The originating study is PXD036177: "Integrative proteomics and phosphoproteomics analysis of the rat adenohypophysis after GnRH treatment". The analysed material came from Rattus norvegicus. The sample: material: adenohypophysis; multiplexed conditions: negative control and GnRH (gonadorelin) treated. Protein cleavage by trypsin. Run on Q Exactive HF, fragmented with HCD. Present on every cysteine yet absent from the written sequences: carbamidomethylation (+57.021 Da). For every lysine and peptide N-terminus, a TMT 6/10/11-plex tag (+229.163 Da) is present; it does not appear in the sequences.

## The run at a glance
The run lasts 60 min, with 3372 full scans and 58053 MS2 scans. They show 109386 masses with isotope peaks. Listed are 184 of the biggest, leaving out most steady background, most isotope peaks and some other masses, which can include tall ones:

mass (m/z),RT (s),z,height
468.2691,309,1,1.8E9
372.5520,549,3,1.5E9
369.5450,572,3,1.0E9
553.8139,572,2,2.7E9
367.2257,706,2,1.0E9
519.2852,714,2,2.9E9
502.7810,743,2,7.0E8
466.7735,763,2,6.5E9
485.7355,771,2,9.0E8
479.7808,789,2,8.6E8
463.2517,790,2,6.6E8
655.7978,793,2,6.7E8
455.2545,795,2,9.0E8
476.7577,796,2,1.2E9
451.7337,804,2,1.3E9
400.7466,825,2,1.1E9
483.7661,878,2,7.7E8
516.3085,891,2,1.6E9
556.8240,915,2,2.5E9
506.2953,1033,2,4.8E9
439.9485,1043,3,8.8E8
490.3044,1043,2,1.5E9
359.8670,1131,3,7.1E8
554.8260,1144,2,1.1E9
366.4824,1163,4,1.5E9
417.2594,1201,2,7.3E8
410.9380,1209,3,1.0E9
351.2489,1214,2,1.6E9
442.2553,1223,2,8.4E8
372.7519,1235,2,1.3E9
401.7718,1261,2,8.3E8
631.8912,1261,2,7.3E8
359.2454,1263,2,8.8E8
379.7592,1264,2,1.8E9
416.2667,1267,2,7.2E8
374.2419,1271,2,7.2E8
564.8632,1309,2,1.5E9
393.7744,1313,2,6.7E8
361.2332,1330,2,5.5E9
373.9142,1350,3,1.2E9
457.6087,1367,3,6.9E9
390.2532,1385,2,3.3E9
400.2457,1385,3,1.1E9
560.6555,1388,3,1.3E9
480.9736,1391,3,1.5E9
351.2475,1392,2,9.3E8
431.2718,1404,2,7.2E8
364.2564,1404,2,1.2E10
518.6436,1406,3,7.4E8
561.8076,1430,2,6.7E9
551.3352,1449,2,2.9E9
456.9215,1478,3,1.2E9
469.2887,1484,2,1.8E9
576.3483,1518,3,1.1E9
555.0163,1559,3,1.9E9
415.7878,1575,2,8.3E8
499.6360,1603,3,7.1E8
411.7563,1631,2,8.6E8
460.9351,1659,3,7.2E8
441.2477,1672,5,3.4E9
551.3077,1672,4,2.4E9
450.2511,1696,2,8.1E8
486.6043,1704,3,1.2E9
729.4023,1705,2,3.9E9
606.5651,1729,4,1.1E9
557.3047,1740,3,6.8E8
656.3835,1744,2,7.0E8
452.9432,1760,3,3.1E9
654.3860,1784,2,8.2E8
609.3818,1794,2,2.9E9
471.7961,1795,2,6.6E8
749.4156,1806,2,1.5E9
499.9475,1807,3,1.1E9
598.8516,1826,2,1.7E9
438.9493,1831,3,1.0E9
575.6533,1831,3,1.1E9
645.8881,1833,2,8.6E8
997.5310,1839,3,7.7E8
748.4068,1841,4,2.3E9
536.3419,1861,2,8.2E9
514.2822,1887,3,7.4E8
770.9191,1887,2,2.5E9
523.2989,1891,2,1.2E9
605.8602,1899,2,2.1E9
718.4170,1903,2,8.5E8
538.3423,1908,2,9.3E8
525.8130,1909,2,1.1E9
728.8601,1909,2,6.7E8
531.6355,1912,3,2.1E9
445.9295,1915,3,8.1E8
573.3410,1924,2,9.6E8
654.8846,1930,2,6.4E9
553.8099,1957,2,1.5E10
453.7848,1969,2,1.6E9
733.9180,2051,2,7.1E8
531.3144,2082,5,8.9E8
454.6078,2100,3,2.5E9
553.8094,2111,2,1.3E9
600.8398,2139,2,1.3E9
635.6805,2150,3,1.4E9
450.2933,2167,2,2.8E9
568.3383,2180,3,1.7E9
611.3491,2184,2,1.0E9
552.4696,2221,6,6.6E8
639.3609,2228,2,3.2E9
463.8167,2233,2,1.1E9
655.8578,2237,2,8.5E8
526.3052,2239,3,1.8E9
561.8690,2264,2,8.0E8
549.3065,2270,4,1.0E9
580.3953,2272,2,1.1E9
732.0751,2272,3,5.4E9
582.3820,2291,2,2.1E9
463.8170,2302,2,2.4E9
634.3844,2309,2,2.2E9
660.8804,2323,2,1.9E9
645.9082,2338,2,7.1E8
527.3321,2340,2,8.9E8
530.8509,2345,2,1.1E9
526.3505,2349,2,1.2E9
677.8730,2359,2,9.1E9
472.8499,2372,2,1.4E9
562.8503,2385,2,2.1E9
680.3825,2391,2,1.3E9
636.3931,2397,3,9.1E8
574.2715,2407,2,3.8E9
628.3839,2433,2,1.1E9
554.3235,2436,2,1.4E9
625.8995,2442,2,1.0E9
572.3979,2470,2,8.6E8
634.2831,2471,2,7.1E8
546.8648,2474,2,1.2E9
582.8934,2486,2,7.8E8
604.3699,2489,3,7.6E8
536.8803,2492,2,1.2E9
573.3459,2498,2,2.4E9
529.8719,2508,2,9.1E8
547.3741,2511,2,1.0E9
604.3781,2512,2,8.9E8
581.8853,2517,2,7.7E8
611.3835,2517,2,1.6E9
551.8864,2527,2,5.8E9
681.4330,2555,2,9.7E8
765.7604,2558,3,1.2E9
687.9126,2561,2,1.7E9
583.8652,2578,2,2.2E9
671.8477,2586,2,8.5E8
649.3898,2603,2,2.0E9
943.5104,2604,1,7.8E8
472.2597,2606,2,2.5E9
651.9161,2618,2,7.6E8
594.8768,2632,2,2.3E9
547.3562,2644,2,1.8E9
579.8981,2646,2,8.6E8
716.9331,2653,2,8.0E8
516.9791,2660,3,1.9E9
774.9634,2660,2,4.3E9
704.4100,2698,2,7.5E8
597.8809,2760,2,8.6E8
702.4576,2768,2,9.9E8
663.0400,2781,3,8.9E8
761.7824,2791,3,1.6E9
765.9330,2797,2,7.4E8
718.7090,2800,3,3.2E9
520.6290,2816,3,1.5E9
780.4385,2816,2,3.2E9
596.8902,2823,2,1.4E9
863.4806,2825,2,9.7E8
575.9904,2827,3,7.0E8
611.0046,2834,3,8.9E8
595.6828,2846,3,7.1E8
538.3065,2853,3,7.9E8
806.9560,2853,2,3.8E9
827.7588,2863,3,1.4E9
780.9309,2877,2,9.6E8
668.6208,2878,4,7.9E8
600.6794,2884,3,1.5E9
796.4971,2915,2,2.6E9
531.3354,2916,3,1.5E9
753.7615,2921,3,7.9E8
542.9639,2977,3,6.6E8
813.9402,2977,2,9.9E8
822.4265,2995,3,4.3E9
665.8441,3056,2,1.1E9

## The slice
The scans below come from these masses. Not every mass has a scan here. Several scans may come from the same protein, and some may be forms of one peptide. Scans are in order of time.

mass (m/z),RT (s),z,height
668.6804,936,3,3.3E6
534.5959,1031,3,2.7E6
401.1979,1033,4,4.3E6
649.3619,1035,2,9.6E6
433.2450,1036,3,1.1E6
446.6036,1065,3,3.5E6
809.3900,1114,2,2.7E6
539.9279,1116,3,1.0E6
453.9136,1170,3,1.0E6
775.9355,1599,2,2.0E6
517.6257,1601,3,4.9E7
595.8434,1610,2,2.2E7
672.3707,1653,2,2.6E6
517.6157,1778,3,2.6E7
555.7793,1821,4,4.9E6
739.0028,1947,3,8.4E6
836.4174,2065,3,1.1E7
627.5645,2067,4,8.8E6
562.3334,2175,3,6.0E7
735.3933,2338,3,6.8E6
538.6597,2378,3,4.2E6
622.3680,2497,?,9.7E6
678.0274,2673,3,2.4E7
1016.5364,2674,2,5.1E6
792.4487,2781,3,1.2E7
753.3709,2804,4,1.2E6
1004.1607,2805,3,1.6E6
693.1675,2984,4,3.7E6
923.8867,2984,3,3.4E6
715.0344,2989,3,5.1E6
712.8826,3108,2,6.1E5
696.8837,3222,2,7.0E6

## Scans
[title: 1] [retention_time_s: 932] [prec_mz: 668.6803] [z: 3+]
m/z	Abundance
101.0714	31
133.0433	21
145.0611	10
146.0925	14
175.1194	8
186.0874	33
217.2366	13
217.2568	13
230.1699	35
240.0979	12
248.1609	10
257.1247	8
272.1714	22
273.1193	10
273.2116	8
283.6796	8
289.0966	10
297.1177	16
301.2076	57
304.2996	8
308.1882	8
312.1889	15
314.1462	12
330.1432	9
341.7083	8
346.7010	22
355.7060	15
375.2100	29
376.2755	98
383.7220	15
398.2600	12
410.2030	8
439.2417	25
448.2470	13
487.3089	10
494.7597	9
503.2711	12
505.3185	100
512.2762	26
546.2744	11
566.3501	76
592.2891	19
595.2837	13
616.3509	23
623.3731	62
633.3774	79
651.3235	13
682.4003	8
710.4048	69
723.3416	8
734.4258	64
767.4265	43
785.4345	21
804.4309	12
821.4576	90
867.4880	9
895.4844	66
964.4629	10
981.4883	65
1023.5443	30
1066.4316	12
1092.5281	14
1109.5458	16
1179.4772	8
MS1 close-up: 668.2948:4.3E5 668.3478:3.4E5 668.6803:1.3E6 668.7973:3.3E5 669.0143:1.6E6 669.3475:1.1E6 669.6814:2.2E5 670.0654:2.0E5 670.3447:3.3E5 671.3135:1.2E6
Ranked matches: {"APPAGSGQQCSTQEK": "99%"}
From: a variant or close relative of La-related protein 7 (Larp7, Q5XI01)
Matched peaks:
  101.0714 imm(Q)
  133.0433 imm(C(cam))
  145.0611 int GS
  186.0874 int GQ
  230.1699 tag ion
  257.1247 int QQ
  273.1193 int SGQ
  273.2116 a1
  289.0966 int QC
  301.2076 b1
  308.1882 y3-H2O²⁺
  314.1462 int GQQ
  330.1432 int GSGQ
  376.2755 y1
  398.2600 b2
  410.2030 int PPAGS
  487.3089 y2-H2O
  505.3185 y2
  546.2744 y7-H2O²⁺
  566.3501 b4
  616.3509 y3-NH3
  623.3731 b5
  633.3774 y3
  710.4048 b6
  734.4258 y4
  767.4265 b7
  804.4309 y5-NH3
  821.4576 y5
  867.4880 a8
  895.4844 b8
  964.4629 y6-NH3
  981.4883 y6
  1023.5443 b9
  1092.5281 y7-NH3
  1109.5458 y7

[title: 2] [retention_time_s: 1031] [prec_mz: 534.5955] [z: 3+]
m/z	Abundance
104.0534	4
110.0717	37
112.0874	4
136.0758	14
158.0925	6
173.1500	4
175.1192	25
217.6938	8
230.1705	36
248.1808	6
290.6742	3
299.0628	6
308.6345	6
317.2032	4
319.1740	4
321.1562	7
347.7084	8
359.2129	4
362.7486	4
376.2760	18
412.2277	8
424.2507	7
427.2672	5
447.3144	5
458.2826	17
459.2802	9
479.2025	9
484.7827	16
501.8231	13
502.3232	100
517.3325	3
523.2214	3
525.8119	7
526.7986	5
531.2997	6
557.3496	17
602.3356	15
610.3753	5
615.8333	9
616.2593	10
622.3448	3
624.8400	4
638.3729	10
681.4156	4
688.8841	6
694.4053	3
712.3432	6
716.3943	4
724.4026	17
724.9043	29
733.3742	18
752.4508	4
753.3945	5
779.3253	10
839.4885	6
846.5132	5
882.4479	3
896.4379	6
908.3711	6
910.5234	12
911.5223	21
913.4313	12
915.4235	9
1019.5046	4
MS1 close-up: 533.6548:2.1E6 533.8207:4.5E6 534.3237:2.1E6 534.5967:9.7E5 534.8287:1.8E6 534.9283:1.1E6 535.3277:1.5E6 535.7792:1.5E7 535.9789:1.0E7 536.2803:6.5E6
Ranked matches: {"LDVHEYHCGSR": "99%"}
From: XIAP associated factor 1 (Xaf1, A0ABK0M5E1)
Matched peaks:
  110.0717 imm(H)
  112.0874 imm(R-NH3)
  136.0758 imm(Y)
  158.0925 y1-NH3
  175.1192 y1
  230.1705 tag ion
  308.6345 y5²⁺
  319.1740 y3
  347.7084 b4²⁺
  412.2277 b5²⁺
  458.2826 b2
  479.2025 y4
  523.2214 y8²⁺
  557.3496 b3
  616.2593 y5
  694.4053 b4
  779.3253 y6
  908.3711 y7

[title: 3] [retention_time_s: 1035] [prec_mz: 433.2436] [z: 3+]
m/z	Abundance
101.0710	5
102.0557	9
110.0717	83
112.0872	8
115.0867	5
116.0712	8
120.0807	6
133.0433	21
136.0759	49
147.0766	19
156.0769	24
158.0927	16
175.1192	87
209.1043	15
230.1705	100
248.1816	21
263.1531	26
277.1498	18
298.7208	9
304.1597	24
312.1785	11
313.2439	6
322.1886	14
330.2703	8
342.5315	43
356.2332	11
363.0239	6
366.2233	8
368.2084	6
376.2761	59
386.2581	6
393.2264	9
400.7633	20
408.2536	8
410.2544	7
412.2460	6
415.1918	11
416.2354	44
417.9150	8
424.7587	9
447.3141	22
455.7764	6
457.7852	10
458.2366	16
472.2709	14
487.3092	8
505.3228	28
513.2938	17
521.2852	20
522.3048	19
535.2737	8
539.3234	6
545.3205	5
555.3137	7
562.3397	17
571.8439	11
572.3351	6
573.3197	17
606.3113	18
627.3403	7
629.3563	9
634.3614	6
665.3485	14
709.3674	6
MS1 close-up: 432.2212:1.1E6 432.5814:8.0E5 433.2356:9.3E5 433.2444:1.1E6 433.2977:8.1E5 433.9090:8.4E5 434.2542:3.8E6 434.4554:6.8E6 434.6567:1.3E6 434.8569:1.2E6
Ranked matches: {"NAGTYDAK": "98%"}
From: Tubulin polymerization-promoting protein family member 3 (Tppp3, Q5PPN5)
Matched peaks:
  136.0759 imm(Y)
  230.1705 tag ion
  376.2761 y1
  447.3141 y2
  472.2709 b3
  555.3137 b4-H2O
  562.3397 y3
  573.3197 b4

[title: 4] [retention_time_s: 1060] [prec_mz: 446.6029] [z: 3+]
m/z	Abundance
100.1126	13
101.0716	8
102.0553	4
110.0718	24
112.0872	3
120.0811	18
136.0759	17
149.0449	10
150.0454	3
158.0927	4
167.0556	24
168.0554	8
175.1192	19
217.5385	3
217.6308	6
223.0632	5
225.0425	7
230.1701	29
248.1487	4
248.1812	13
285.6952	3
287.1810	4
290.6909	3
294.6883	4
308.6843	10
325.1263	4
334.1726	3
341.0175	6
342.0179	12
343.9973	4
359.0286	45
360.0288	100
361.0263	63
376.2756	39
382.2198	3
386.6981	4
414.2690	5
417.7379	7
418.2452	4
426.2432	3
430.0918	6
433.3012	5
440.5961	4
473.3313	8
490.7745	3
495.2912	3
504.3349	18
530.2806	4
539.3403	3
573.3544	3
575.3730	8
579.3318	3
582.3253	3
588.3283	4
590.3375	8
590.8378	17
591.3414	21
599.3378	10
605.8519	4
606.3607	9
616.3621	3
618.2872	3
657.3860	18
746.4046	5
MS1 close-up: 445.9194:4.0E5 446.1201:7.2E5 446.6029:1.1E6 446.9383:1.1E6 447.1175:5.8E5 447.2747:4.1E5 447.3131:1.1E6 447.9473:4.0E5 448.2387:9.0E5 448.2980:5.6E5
Ranked matches: {"RTEFAGAK": "99%"}
From: Mitochondrial import inner membrane translocase subunit TIM44 (Timm44, O35094)
Matched peaks:
  102.0553 imm(E)
  112.0872 imm(R-NH3)
  120.0811 imm(F)
  230.1701 tag ion
  308.6843 b3²⁺
  376.2756 y1
  382.2198 b4²⁺
  417.7379 b5²⁺
  426.2432 y6²⁺
  440.5961 p-H2O³⁺
  504.3349 y3
  575.3730 y4
  599.3378 b3-NH3
  616.3621 b3
  746.4046 b4-NH3

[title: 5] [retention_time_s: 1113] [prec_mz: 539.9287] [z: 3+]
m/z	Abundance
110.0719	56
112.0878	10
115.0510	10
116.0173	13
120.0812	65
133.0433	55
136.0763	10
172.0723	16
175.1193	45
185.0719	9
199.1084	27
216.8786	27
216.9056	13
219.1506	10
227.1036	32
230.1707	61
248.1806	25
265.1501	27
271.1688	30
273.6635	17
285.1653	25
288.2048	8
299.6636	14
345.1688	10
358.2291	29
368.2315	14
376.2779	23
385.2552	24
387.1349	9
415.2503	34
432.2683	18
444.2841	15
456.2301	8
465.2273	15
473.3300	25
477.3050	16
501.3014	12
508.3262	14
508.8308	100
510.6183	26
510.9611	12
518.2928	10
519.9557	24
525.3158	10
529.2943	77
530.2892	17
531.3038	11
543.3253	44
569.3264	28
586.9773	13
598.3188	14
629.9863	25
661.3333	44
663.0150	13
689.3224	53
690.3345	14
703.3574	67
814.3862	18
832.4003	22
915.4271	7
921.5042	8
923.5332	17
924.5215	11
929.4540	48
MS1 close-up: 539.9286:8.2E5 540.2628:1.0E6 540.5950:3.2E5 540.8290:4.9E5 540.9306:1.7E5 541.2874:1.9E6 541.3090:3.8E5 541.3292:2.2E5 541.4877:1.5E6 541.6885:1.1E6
Ranked matches: {"GAGNCPECGTPLR": "99%"}
From: CDK-activating kinase assembly factor MAT1 (Mnat1, A6HC54)
Matched peaks:
  112.0878 imm(R-NH3)
  133.0433 imm(C(cam))
  175.1193 y1
  230.1707 tag ion
  288.2048 y2
  358.2291 b2
  368.2315 y3-NH3
  385.2552 y3
  387.1349 int CPE
  415.2503 b3
  465.2273 y8²⁺
  501.3014 a4
  525.3158 y5-H2O
  529.2943 b4
  543.3253 y5
  661.3333 a5
  689.3224 b5
  703.3574 y6
  814.3862 y7-H2O
  832.4003 y7
  915.4271 b7
  929.4540 y8

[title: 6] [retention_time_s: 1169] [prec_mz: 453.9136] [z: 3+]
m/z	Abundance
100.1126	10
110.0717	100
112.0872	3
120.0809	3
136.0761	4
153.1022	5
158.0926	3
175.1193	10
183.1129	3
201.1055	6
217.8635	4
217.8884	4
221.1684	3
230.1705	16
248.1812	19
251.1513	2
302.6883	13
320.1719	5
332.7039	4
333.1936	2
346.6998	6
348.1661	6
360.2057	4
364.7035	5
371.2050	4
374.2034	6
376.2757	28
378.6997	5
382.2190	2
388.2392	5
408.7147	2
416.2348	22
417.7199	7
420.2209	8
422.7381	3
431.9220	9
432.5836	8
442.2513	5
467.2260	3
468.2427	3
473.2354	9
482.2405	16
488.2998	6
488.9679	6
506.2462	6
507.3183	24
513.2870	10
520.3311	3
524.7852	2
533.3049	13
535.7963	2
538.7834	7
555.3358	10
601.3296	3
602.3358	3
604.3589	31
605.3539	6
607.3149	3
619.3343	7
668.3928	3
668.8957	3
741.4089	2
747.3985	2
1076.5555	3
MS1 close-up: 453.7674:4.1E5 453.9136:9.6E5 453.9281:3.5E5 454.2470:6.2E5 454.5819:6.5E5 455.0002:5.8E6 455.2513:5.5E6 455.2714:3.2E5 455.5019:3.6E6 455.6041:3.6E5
Ranked matches: {"M(+15.99)ELHALSTGR": "99%"}
From: Proteasome subunit beta type-10 (Psmb10, Q4KM35)
Matched peaks:
  110.0717 imm(H)
  112.0872 imm(R-NH3)
  158.0926 y1-NH3
  175.1193 y1
  230.1705 tag ion
  371.2050 y7²⁺
  378.6997 b4²⁺
  420.2209 y4
  432.5836 p-CH4SO³⁺
  442.2513 b2-CH4SO
  506.2462 b2
  533.3049 y5
  555.3358 b3-CH4SO
  601.3296 b3-H2O
  619.3343 b3
  741.4089 y7

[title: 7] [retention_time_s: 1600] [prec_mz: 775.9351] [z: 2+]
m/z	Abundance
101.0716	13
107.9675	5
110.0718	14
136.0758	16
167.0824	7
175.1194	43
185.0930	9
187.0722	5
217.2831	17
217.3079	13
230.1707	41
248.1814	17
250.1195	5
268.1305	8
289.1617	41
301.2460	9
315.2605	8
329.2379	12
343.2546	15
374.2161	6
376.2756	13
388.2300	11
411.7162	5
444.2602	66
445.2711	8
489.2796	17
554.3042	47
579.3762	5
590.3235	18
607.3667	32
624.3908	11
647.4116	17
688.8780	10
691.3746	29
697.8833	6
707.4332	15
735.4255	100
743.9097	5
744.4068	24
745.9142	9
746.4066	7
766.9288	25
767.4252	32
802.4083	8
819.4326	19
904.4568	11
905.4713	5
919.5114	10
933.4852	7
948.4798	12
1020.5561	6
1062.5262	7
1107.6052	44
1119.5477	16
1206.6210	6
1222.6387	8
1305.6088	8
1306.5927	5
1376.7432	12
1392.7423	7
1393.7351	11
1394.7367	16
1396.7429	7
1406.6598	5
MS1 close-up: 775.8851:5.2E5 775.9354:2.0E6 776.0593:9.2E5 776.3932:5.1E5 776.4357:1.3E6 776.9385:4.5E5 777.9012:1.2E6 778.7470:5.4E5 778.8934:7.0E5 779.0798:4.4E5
Ranked matches: {"VDPTFDKDR": "85%"}
From: Mitochondrial import inner membrane translocase subunit TIM44 (Timm44, O35094)
Matched peaks:
  175.1194 y1
  230.1707 tag ion
  301.2460 a1
  329.2379 b1
  444.2602 b2
  554.3042 y7²⁺
  647.4116 y3
  688.8780 b8²⁺
  744.4068 y4-H2O
  766.9288 p-H2O²⁺
  767.4252 p-NH3²⁺
  904.4568 b6
  933.4852 int PTFDKD
  1107.6052 y7
  1222.6387 y8
  1376.7432 b8

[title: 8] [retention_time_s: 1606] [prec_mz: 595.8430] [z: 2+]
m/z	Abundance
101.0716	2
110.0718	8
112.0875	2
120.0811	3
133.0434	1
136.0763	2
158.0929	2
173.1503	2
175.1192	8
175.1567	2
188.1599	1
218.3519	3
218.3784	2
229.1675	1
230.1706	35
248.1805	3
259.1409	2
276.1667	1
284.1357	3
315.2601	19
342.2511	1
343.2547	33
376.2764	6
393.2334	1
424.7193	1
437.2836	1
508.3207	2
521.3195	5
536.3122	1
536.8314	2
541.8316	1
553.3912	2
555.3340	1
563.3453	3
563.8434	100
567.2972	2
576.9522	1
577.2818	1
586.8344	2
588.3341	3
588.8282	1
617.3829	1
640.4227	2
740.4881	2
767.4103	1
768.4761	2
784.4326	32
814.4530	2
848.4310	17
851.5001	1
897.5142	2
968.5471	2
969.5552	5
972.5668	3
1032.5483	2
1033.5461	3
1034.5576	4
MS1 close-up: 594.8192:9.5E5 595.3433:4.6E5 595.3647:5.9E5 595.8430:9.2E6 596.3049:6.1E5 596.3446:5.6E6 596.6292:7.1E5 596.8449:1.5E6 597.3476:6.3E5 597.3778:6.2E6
Ranked matches: {"IPLSQM(+15.99)TR": "99%"}
From: Selenoprotein M (Selenom, A0A0G2JZZ4)
Matched peaks:
  101.0716 imm(Q)
  112.0875 imm(R-NH3)
  158.0929 y1-NH3
  175.1192 y1
  230.1706 tag ion
  259.1409 y2-NH3
  276.1667 y2
  315.2601 a1
  343.2547 b1
  424.7193 y7²⁺
  553.3912 b3
  563.8434 p-CH4SO²⁺
  586.8344 p-H2O²⁺
  640.4227 b4
  740.4881 a5
  768.4761 b5
  784.4326 y7-CH4SO
  848.4310 y7
  897.5142 b6-H2O

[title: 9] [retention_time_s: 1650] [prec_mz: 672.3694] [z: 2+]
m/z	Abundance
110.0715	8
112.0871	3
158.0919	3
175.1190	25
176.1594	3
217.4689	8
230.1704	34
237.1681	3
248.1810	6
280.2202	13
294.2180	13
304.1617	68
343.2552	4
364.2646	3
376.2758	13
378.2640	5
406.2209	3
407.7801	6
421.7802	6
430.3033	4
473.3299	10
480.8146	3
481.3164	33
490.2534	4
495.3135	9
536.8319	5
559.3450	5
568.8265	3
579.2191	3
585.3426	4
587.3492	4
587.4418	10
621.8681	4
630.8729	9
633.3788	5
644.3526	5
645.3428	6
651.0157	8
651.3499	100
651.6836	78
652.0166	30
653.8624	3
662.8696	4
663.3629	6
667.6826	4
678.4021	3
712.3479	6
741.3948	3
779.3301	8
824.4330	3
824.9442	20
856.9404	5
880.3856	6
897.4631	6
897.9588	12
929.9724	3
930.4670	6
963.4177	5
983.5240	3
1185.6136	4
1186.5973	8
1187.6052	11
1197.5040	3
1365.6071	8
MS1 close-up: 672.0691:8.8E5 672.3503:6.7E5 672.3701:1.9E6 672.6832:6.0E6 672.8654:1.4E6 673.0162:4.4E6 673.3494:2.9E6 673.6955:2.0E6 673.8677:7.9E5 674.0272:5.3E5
Against scan 6, the neutral mass is about 15.99 Da lighter. Recurring here: that scan's y1 and y7. Moved by the same mass: that scan's b2 to 490.2534.
Ranked matches: {"MELHALSTGR": "90%"}
From: Proteasome subunit beta type-10 (Psmb10, Q4KM35)
Matched peaks:
  110.0715 imm(H)
  112.0871 imm(R-NH3)
  158.0919 y1-NH3
  175.1190 y1
  230.1704 tag ion
  406.2209 b5²⁺
  490.2534 b2
  663.3629 p-H2O²⁺
  741.3948 y7
  983.5240 y9

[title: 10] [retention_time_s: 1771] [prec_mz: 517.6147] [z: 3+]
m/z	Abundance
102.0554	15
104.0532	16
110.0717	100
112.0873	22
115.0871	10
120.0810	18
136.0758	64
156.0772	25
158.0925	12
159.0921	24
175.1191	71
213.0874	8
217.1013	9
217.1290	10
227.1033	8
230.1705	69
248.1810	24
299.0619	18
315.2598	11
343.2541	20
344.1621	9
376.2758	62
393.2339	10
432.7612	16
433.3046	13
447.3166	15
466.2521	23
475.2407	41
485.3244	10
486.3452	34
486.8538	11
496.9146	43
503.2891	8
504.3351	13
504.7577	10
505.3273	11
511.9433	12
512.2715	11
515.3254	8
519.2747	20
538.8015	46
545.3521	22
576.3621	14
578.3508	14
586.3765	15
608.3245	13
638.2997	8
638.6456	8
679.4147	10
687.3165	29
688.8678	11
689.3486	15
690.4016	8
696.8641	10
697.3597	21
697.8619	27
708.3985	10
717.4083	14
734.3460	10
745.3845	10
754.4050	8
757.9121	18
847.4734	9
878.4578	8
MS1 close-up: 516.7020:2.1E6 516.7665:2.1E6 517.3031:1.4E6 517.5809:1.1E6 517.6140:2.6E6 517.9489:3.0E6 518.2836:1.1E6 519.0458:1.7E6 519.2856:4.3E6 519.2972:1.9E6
Ranked matches: {"ITTYRPDWNR": "95%"}
From: Selenoprotein M (Selenom, A0A0G2JZZ4)
Matched peaks:
  112.0873 imm(R-NH3)
  136.0758 imm(Y)
  158.0925 y1-NH3
  159.0921 imm(W)
  175.1191 y1
  230.1705 tag ion
  315.2598 a1
  343.2541 b1
  344.1621 y5²⁺
  432.7612 b5²⁺
  475.2407 y3
  511.9433 p-NH3³⁺
  538.8015 b7²⁺
  545.3521 b3
  687.3165 y5
  688.8678 b9²⁺
  690.4016 b4-H2O

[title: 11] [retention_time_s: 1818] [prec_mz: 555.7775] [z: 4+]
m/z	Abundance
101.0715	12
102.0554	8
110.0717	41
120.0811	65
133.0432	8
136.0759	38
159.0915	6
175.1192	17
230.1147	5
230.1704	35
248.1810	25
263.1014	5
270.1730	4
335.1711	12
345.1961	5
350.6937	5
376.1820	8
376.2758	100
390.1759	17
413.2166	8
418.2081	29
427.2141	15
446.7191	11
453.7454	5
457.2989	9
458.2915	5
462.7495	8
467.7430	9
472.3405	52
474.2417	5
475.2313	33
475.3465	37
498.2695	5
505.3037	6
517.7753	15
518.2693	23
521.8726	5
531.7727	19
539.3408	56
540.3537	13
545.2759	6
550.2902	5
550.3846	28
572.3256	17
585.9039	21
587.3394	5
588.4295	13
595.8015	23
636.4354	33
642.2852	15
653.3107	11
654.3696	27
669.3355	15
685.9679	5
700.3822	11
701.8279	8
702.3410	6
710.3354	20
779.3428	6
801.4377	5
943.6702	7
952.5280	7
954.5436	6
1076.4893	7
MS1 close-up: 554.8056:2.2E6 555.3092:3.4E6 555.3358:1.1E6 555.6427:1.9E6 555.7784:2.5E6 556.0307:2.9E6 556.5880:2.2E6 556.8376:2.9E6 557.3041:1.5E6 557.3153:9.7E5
Ranked matches: {"DCHHLGIQN(+0.98)NFDYK": "75%", "DCHHLGIQNN(+0.98)FDYK": "20%"}
The peaks do not settle the modification site.
From: Deoxynucleoside triphosphate triphosphohydrolase SAMHD1 (Samhd1, D3Z898)
Matched peaks for the leading candidate:
  101.0715 imm(Q)
  110.0717 imm(H)
  120.0811 imm(F)
  133.0432 imm(C(cam))
  136.0759 imm(Y)
  230.1704 tag ion
  263.1014 int FD
  270.1730 y2²⁺
  345.1961 b1
  376.2758 y1
  390.1759 b4²⁺
  446.7191 b5²⁺
  475.2313 b6²⁺
  531.7727 b7²⁺
  539.3408 y2
  595.8015 b8²⁺
  642.2852 b3
  653.3107 b9²⁺
  654.3696 y3
  701.8279 b10-NH3²⁺
  710.3354 b10²⁺
  779.3428 b4
  801.4377 y4

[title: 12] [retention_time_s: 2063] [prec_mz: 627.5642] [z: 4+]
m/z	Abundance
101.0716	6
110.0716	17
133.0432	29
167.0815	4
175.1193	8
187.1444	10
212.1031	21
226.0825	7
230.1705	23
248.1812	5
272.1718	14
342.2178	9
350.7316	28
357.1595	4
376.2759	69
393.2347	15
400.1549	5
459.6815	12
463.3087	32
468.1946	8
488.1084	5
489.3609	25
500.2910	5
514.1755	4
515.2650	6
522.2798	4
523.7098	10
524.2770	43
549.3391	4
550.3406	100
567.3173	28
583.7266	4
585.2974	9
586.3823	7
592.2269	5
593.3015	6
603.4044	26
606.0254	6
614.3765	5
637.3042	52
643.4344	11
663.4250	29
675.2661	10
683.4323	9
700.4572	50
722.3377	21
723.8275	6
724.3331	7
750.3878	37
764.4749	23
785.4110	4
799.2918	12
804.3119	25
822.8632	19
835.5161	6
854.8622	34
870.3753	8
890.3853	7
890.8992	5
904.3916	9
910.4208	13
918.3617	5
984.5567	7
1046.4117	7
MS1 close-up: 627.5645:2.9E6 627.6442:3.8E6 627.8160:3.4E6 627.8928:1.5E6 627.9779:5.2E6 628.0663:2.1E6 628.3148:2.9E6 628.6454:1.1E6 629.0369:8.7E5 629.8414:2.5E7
Ranked matches: {"YEDICPSTHNM(+15.99)DVPNIK": "99%"}
From: Eukaryotic translation initiation factor 5A-1 (Eif5a, Q3T1J1)
Matched peaks:
  110.0716 imm(H)
  133.0432 imm(C(cam))
  230.1705 tag ion
  342.2178 y4-NH3²⁺
  350.7316 y4²⁺
  376.2759 y1
  393.2347 b1
  489.3609 y2
  514.1755 int HNM(+15.99)D
  522.2798 b2
  586.3823 y3-NH3
  603.4044 y3
  637.3042 b3
  683.4323 y4-NH3
  700.4572 y4
  723.8275 b10²⁺
  724.3331 b10²⁺ isotope
  750.3878 b4
  854.8622 b12²⁺
  904.3916 b13²⁺
  910.4208 b5

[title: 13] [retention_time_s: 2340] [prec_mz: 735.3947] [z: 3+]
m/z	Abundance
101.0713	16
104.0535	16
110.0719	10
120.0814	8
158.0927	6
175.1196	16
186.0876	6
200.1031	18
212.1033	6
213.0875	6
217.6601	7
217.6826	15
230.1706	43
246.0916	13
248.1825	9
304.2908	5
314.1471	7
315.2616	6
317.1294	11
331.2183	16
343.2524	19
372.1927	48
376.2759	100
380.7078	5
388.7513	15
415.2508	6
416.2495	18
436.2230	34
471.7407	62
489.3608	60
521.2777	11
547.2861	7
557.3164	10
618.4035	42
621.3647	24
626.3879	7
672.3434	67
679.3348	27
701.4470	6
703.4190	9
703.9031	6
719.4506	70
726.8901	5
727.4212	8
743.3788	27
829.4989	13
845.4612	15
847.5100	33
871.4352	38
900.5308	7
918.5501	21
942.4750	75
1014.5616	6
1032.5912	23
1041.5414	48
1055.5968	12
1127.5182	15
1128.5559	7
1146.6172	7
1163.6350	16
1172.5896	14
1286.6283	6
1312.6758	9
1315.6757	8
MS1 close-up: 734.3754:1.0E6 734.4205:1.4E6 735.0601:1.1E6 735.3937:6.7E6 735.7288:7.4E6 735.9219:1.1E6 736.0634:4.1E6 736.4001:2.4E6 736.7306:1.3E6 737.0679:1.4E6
Ranked matches: {"TPEDAQAVMNAQTEIK": "99%"}
From: La-related protein 7 (Larp7, Q5XI01)
Matched peaks:
  101.0713 imm(Q)
  104.0535 imm(M)
  158.0927 int NA-CO
  186.0876 int NA
  200.1031 int AQ
  230.1706 tag ion
  246.0916 int MN
  314.1471 int NAQ
  317.1294 int MNA
  331.2183 b1
  376.2759 y1
  415.2508 y5-H2O²⁺
  489.3608 y2
  557.3164 b3
  618.4035 y3
  672.3434 b4
  701.4470 y4-H2O
  719.4506 y4
  743.3788 b5
  829.4989 y5-H2O
  847.5100 y5
  871.4352 b6
  900.5308 y6-H2O
  918.5501 y6
  942.4750 b7
  1032.5912 y7
  1041.5414 b8
  1163.6350 y8
  1172.5896 b9
  1286.6283 b10

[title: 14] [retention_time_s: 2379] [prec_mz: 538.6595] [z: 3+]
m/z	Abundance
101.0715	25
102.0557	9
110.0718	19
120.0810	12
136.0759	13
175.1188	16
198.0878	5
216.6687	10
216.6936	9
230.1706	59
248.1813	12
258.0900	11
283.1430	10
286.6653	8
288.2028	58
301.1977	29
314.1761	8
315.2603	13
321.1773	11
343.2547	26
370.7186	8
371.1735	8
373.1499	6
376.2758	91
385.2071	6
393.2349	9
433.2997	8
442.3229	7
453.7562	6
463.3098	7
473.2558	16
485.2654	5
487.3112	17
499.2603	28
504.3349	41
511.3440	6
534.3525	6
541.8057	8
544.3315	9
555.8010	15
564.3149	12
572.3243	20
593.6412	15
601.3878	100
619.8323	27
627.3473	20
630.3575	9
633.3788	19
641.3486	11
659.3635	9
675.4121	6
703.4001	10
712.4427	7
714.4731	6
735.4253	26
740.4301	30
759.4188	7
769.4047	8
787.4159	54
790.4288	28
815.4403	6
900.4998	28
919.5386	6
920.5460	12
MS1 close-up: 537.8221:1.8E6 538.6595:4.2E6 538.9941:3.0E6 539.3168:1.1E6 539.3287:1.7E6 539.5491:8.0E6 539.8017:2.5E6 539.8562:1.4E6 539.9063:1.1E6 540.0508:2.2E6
Ranked matches: {"DQVSQLLPQK": "99%"}
From: Deoxynucleoside triphosphate triphosphohydrolase SAMHD1 (Samhd1, D3Z898)
Matched peaks:
  101.0715 imm(Q)
  230.1706 tag ion
  301.1977 y3²⁺
  376.2758 y1
  473.2558 b2
  487.3112 y2-NH3
  504.3349 y2
  544.3315 a3
  572.3243 b3
  601.3878 y3
  641.3486 b4-H2O
  659.3635 b4
  714.4731 y4
  759.4188 a5
  769.4047 b5-H2O
  787.4159 b5
  900.4998 b6

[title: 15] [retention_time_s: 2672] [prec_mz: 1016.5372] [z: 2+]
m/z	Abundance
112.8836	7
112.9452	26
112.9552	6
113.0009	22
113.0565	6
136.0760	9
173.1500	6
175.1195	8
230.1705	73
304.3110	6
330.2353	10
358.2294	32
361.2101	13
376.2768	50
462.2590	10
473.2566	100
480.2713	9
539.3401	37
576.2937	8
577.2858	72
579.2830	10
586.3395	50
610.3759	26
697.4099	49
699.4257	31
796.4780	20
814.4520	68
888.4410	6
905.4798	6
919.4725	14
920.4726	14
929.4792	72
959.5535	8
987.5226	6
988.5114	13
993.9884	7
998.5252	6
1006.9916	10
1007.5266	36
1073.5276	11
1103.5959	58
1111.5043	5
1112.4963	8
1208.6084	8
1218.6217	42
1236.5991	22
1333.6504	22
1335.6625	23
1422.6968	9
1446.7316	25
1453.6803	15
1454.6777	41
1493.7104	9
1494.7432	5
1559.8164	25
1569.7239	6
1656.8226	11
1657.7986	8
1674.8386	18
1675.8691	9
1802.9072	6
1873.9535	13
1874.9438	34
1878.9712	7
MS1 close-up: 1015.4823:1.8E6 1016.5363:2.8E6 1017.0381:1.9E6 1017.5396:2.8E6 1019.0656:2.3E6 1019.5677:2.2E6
Ranked matches: {"QDILDDSGYVSAYK": "99%"}
From: Tubulin polymerization-promoting protein family member 3 (Tppp3, Q5PPN5)
Matched peaks:
  136.0760 imm(Y)
  230.1705 tag ion
  330.2353 a1
  358.2294 b1
  376.2768 y1
  473.2566 b2
  539.3401 y2
  586.3395 b3
  610.3759 y3
  697.4099 y4
  699.4257 b4
  796.4780 y5
  814.4520 b5
  929.4792 b6
  1007.5266 p-H2O²⁺
  1073.5276 b8
  1103.5959 y8
  1208.6084 a9
  1218.6217 y9
  1236.5991 b9
  1333.6504 y10
  1335.6625 b10
  1422.6968 b11
  1446.7316 y11
  1559.8164 y12
  1674.8386 y13

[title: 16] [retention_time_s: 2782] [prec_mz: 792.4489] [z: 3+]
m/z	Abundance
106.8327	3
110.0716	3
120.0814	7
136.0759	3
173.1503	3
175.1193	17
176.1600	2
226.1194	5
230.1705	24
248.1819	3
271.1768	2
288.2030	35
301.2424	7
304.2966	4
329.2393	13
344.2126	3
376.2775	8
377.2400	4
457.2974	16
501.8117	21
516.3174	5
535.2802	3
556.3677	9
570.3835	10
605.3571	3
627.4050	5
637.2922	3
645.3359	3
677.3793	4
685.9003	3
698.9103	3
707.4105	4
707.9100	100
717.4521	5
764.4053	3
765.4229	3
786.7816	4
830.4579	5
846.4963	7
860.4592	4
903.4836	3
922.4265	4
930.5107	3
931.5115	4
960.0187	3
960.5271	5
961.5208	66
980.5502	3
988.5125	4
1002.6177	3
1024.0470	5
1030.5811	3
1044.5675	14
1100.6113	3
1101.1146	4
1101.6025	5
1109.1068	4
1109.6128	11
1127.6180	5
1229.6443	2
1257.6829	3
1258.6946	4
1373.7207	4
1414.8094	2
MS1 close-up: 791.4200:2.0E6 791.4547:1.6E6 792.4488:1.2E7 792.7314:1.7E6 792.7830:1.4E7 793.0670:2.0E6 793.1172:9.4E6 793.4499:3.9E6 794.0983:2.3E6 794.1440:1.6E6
Ranked matches: {"VQLFEDPTVDKEVEIR": "99%"}
From: CDK-activating kinase assembly factor MAT1 (Mnat1, A6HC54)
Matched peaks:
  120.0814 imm(F)
  175.1193 y1
  230.1705 tag ion
  271.1768 y2-NH3
  288.2030 y2
  301.2424 a1
  329.2393 b1
  457.2974 b2
  501.8117 y6²⁺
  516.3174 y4
  570.3835 b3
  698.9103 y10-H2O²⁺
  707.9100 y10²⁺
  717.4521 b4
  765.4229 y11²⁺
  786.7816 p-NH3³⁺
  846.4963 b5
  903.4836 y13²⁺
  930.5107 b12²⁺
  960.0187 y14²⁺
  960.5271 y14²⁺ isotope
  961.5208 b6
  1002.6177 y6
  1024.0470 y15²⁺
  1044.5675 b14²⁺
  1100.6113 y7-NH3
  1101.1146 b15²⁺
  1258.6946 b9
  1373.7207 b10
  1414.8094 y10

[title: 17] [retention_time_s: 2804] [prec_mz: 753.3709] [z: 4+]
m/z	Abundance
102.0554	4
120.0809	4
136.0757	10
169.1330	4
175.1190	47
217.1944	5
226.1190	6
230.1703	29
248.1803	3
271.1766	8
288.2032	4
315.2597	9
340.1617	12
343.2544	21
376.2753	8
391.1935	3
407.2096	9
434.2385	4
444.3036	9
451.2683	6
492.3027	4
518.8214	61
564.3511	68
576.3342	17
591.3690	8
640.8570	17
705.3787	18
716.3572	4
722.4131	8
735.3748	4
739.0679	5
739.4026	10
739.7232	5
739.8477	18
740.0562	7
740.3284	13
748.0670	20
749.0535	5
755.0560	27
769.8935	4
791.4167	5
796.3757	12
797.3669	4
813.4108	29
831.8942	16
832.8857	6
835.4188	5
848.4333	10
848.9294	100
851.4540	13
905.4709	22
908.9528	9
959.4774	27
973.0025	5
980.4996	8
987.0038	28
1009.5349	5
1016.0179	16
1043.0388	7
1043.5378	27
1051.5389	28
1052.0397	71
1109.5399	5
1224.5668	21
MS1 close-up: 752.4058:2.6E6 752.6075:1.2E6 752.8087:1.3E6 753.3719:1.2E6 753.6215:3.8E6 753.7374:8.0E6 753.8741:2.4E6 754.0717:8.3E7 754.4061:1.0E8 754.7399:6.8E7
Ranked matches: {"FQVEDHCFADLAPQNPVPPLDTDR": "90%"}
From: DNA polymerase delta subunit 2 (Pold2, Q6AXY4)
Matched peaks:
  102.0554 imm(E)
  120.0809 imm(F)
  175.1190 y1
  230.1703 tag ion
  391.1935 y3
  407.2096 y7²⁺
  716.3572 y6
  796.3757 b11²⁺
  813.4108 y7
  831.8942 b12²⁺
  848.4333 b5
  1009.5349 y9

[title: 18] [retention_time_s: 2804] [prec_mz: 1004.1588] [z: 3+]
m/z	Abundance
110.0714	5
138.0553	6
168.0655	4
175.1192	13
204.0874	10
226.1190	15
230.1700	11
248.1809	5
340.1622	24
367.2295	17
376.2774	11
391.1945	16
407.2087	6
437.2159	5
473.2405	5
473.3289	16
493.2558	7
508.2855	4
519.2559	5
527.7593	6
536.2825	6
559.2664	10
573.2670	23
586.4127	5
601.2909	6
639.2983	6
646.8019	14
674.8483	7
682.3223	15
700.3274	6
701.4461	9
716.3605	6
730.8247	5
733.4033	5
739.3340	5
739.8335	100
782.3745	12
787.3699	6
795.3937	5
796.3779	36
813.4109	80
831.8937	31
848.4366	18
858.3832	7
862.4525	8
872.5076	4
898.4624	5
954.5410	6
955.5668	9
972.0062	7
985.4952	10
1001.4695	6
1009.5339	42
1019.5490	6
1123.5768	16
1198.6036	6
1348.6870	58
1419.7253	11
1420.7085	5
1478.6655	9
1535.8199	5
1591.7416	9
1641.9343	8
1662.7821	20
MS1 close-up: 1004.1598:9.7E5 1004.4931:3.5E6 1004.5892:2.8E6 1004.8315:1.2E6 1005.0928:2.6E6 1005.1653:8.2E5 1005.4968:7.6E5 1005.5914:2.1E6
The same neutral mass as scan 17, in a different charge state and at about the same time. Recurring here: that scan's b11²⁺, b12²⁺, y1, y3, y6, y7, y7²⁺ and y9.
Ranked matches: {"FQVEDHCFADLAPQNPVPPLDTDR": "99%"}
From: DNA polymerase delta subunit 2 (Pold2, Q6AXY4)
Matched peaks:
  110.0714 imm(H)
  175.1192 y1
  226.1190 int PQ
  230.1700 tag ion
  340.1622 int PQN
  391.1945 y3
  407.2087 y7²⁺
  437.2159 int PQNP
  493.2558 b6²⁺
  536.2825 int PQNPV
  573.2670 b7²⁺
  601.2909 y5-H2O
  639.2983 int PPLDTD
  646.8019 b8²⁺
  674.8483 y12²⁺
  682.3223 b9²⁺
  716.3605 y6
  730.8247 b10-H2O²⁺
  733.4033 b4
  739.8335 b10²⁺
  787.3699 b11-H2O²⁺
  795.3937 y7-H2O
  796.3779 b11²⁺
  813.4109 y7
  831.8937 b12²⁺
  848.4366 b5
  985.4952 b6
  1001.4695 b15²⁺
  1009.5339 y9
  1123.5768 y10
  1348.6870 y12
  1419.7253 y13
  1478.6655 b10
  1591.7416 b11
  1662.7821 b12

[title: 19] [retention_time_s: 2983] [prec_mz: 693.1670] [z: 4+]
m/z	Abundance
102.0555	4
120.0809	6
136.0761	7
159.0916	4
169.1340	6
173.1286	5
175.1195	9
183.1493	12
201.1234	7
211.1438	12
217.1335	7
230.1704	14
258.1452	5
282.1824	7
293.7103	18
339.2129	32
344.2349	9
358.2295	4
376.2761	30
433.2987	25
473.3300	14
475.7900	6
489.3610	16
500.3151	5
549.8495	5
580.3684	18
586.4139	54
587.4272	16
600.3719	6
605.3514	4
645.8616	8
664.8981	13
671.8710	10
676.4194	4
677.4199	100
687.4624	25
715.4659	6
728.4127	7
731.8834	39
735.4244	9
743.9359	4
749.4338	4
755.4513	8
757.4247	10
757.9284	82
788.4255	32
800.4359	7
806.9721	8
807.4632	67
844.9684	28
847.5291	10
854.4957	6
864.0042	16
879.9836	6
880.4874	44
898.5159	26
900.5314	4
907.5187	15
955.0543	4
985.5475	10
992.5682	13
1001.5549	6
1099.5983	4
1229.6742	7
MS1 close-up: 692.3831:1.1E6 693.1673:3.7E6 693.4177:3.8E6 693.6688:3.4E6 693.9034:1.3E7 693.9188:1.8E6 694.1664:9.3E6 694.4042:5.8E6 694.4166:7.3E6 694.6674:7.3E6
Ranked matches: {"DFTKPQDGDIIAPLITPLK": "99%"}
From: Deoxynucleoside triphosphate triphosphohydrolase SAMHD1 (Samhd1, D3Z898)
Matched peaks:
  120.0809 imm(F)
  230.1704 tag ion
  282.1824 int IAP
  293.7103 y3²⁺
  344.2349 y4²⁺
  376.2761 y1
  475.7900 b4²⁺
  489.3610 y2
  586.4139 y3
  645.8616 b7²⁺
  687.4624 y4
  731.8834 b9²⁺
  788.4255 b10²⁺
  844.9684 b11²⁺
  880.4874 b12²⁺
  985.5475 b14²⁺

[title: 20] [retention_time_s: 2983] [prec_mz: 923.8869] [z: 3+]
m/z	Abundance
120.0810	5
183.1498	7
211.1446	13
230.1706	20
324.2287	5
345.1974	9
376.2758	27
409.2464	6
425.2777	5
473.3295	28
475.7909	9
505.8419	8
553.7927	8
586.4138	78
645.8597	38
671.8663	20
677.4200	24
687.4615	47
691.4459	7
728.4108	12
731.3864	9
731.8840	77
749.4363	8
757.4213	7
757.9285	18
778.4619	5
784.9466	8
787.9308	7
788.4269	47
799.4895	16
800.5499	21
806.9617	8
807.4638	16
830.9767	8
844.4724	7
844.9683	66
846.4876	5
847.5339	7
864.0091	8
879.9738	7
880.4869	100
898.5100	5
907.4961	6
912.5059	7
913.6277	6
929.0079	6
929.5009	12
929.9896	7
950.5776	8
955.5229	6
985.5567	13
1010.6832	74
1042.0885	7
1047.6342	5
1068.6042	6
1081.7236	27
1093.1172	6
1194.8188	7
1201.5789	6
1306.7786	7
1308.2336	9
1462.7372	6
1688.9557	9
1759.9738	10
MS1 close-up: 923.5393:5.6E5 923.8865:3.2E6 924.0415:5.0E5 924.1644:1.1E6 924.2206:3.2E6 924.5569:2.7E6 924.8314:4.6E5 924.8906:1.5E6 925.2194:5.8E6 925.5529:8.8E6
The same neutral mass as scan 19, at another charge and at about the same time. Shared peaks include that scan's b9²⁺, b10²⁺, b11²⁺, b12²⁺, b14²⁺, y1, y3 and y4.
Ranked matches: {"DFTKPQDGDIIAPLITPLK": "99%"}
From: Deoxynucleoside triphosphate triphosphohydrolase SAMHD1 (Samhd1, D3Z898)
Matched peaks:
  120.0810 imm(F)
  183.1498 int PL-CO
  211.1446 int PL
  230.1706 tag ion
  324.2287 int PLI
  345.1974 b1
  376.2758 y1
  425.2777 int PLIT
  475.7909 b4²⁺
  505.8419 y7²⁺
  586.4138 y3
  645.8597 b7²⁺
  687.4615 y4
  731.8840 b9²⁺
  788.4269 b10²⁺
  800.5499 y5
  844.9683 b11²⁺
  880.4869 b12²⁺
  913.6277 y6
  929.0079 b13²⁺
  950.5776 b4
  985.5567 b14²⁺
  1010.6832 y7
  1042.0885 b15²⁺
  1047.6342 b5
  1081.7236 y8
  1194.8188 y9
  1759.9738 b12

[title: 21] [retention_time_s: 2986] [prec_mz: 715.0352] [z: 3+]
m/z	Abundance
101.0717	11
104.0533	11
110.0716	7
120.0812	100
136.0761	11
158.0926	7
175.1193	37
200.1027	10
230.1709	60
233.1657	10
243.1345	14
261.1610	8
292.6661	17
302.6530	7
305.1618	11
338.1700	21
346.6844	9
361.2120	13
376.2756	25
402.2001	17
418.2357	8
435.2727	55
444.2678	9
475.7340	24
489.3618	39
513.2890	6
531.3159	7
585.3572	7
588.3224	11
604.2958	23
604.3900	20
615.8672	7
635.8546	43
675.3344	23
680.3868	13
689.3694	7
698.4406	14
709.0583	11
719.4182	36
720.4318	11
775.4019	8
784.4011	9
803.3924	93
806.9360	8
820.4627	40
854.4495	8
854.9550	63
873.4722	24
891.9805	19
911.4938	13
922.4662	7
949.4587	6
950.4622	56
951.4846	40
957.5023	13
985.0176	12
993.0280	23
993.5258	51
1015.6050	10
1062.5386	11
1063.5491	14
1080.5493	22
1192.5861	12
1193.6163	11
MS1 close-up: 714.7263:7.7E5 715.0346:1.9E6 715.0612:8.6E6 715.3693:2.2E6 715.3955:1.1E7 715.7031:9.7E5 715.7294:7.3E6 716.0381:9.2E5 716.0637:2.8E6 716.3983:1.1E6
Ranked matches: {"DVCAQFLEMTDDKL": "99%"}
From: WD repeat domain phosphoinositide-interacting protein 3 (Wdr45b, Q2MCP5)
Matched peaks:
  101.0717 imm(Q)
  104.0533 imm(M)
  120.0812 imm(F)
  200.1027 int AQ
  230.1709 tag ion
  233.1657 int FL-CO
  243.1345 int LE
  261.1610 int FL
  444.2678 b2
  489.3618 y2
  588.3224 y8-H2O²⁺
  604.2958 b3
  604.3900 y3
  675.3344 b4
  689.3694 int TDDK
  719.4182 y4
  775.4019 a5
  803.3924 b5
  820.4627 y5
  922.4662 a6
  950.4622 b6
  1062.5386 y7-H2O
  1063.5491 b7
  1080.5493 y7
  1192.5861 b8
  1193.6163 y8

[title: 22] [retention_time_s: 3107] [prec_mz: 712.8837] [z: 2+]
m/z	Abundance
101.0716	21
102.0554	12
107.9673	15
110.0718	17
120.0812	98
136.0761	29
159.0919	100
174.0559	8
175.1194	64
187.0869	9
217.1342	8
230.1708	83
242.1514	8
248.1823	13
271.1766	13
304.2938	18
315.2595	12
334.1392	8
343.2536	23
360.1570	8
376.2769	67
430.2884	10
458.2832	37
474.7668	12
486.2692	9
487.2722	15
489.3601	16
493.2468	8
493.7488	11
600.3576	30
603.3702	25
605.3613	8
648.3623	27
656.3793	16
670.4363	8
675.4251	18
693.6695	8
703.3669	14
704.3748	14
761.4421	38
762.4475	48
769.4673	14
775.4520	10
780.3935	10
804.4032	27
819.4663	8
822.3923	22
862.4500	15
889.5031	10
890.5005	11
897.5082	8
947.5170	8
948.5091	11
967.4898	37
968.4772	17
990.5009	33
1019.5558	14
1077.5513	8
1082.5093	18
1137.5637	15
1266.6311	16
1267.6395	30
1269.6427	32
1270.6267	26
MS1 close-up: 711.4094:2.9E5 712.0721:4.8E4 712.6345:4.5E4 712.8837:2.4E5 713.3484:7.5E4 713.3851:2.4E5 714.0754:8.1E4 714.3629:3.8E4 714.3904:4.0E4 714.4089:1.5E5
Ranked matches: {"LDGAW(+31.99)WFLR": "85%", "LDGAWW(+31.99)FLR": "5%"}
The peaks do not settle the modification site.
From: Tubulointerstitial nephritis antigen-like (Tinagl1, Q9EQT5)
Matched peaks for the leading candidate:
  120.0812 imm(F)
  159.0919 imm(W)
  175.1194 y1
  230.1708 tag ion
  271.1766 y2-NH3
  315.2595 a1
  343.2536 b1
  430.2884 a2
  458.2832 b2
  704.3748 p-NH3²⁺
  804.4032 b5
  822.3923 y5-NH3
  967.4898 y7
  990.5009 b6
  1082.5093 y8
  1137.5637 b7

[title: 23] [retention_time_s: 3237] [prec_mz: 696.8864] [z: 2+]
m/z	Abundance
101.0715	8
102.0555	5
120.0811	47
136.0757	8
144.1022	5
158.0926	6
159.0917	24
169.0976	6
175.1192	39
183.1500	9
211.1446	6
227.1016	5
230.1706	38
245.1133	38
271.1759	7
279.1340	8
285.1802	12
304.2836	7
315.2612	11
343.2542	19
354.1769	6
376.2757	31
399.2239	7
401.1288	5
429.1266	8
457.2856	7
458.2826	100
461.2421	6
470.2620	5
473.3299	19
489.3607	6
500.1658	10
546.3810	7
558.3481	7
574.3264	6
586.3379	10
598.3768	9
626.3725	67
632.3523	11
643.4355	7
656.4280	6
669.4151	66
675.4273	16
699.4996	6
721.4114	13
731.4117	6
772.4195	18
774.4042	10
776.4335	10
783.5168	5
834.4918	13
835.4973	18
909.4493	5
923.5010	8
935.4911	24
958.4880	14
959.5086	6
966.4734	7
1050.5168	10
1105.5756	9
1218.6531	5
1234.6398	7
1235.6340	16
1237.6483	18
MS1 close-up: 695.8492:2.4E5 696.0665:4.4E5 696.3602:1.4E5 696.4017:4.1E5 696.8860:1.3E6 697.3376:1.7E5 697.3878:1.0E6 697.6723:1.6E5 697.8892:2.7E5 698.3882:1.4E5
Against scan 22, this peptide measures about 31.99 Da lighter. The peaks in common include scan 22's b1, b2 and y1. Moved by the same mass: that scan's b5 to 772.4195, b7 to 1105.5756, y7 to 935.4911, y8 to 1050.5168.
Ranked matches: {"LDGAWWFLR": "99%"}
From: Tubulointerstitial nephritis antigen-like (Tinagl1, Q9EQT5)
Matched peaks:
  120.0811 imm(F)
  158.0926 y1-NH3
  159.0917 imm(W)
  175.1192 y1
  230.1706 tag ion
  271.1759 y2-NH3
  315.2612 a1
  343.2542 b1
  458.2826 b2
  558.3481 a4
  586.3379 b4
  772.4195 b5
  935.4911 y7
  1050.5168 y8
  1105.5756 b7
  1218.6531 b8

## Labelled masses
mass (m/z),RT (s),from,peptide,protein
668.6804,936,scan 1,APPAGSGQQCSTQEK,a variant or close relative of Larp7
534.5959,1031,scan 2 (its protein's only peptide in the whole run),LDVHEYHCGSR,Xaf1 (rests on one peptide)
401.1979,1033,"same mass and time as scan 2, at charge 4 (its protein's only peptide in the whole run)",LDVHEYHCGSR,Xaf1 (rests on one peptide)
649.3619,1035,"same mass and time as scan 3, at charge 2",NAGTYDAK,Tppp3
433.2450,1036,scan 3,NAGTYDAK,Tppp3
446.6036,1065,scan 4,RTEFAGAK,Timm44
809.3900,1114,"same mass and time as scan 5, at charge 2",GAGNCPECGTPLR,Mnat1
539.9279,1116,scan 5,GAGNCPECGTPLR,Mnat1
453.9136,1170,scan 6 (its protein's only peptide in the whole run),M(+15.99)ELHALSTGR,Psmb10 (rests on one peptide)
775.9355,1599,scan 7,VDPTFDKDR,Timm44
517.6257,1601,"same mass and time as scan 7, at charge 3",VDPTFDKDR,Timm44
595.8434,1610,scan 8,IPLSQM(+15.99)TR,Selenom
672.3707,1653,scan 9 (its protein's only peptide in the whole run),MELHALSTGR,Psmb10 (rests on one peptide)
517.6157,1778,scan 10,ITTYRPDWNR,Selenom
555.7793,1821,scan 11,DCHHLGIQN(+0.98)NFDYK (site uncertain),Samhd1
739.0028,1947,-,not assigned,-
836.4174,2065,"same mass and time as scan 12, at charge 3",YEDICPSTHNM(+15.99)DVPNIK,Eif5a
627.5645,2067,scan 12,YEDICPSTHNM(+15.99)DVPNIK,Eif5a
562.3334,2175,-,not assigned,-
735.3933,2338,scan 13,TPEDAQAVMNAQTEIK,Larp7
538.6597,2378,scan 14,DQVSQLLPQK,Samhd1
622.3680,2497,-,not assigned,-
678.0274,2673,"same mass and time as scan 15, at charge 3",QDILDDSGYVSAYK,Tppp3
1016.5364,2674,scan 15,QDILDDSGYVSAYK,Tppp3
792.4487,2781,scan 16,VQLFEDPTVDKEVEIR,Mnat1
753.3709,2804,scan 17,FQVEDHCFADLAPQNPVPPLDTDR,Pold2
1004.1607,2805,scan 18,FQVEDHCFADLAPQNPVPPLDTDR,Pold2
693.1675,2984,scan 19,DFTKPQDGDIIAPLITPLK,Samhd1
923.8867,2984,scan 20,DFTKPQDGDIIAPLITPLK,Samhd1
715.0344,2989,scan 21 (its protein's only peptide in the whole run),DVCAQFLEMTDDKL,Wdr45b (rests on one peptide)
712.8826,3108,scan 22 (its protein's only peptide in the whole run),LDGAW(+31.99)WFLR (site uncertain),Tinagl1 (rests on one peptide)
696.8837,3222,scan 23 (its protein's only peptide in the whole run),LDGAWWFLR,Tinagl1 (rests on one peptide)

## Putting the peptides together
- Scans 1 and 13: 2 peptides of La-related protein 7 (Larp7, Q5XI01) or of its close relatives.
- Scans 3 and 15: 2 peptides of Tubulin polymerization-promoting protein family member 3 (Tppp3, Q5PPN5). These scans cover residues 152-173 of its 176 residues.
- Scans 4 and 7: 2 peptides of Mitochondrial import inner membrane translocase subunit TIM44 (Timm44, O35094). These scans cover residues 211-218 and 307-315 of its 453 residues.
- Scans 5 and 16: 2 peptides of CDK-activating kinase assembly factor MAT1 (Mnat1, A6HC54). These scans cover residues 42-54 and 60-75 of its 309 residues.
- Scans 8 and 10: 2 peptides of Selenoprotein M (Selenom, A0A0G2JZZ4). These scans cover residues 24-33 and 94-101 of its 144 residues.
- Scans 11, 14, 19 and 20: 3 peptides of Deoxynucleoside triphosphate triphosphohydrolase SAMHD1 (Samhd1, D3Z898). These scans cover residues 318-331, 539-548 and 581-599 of its 620 residues.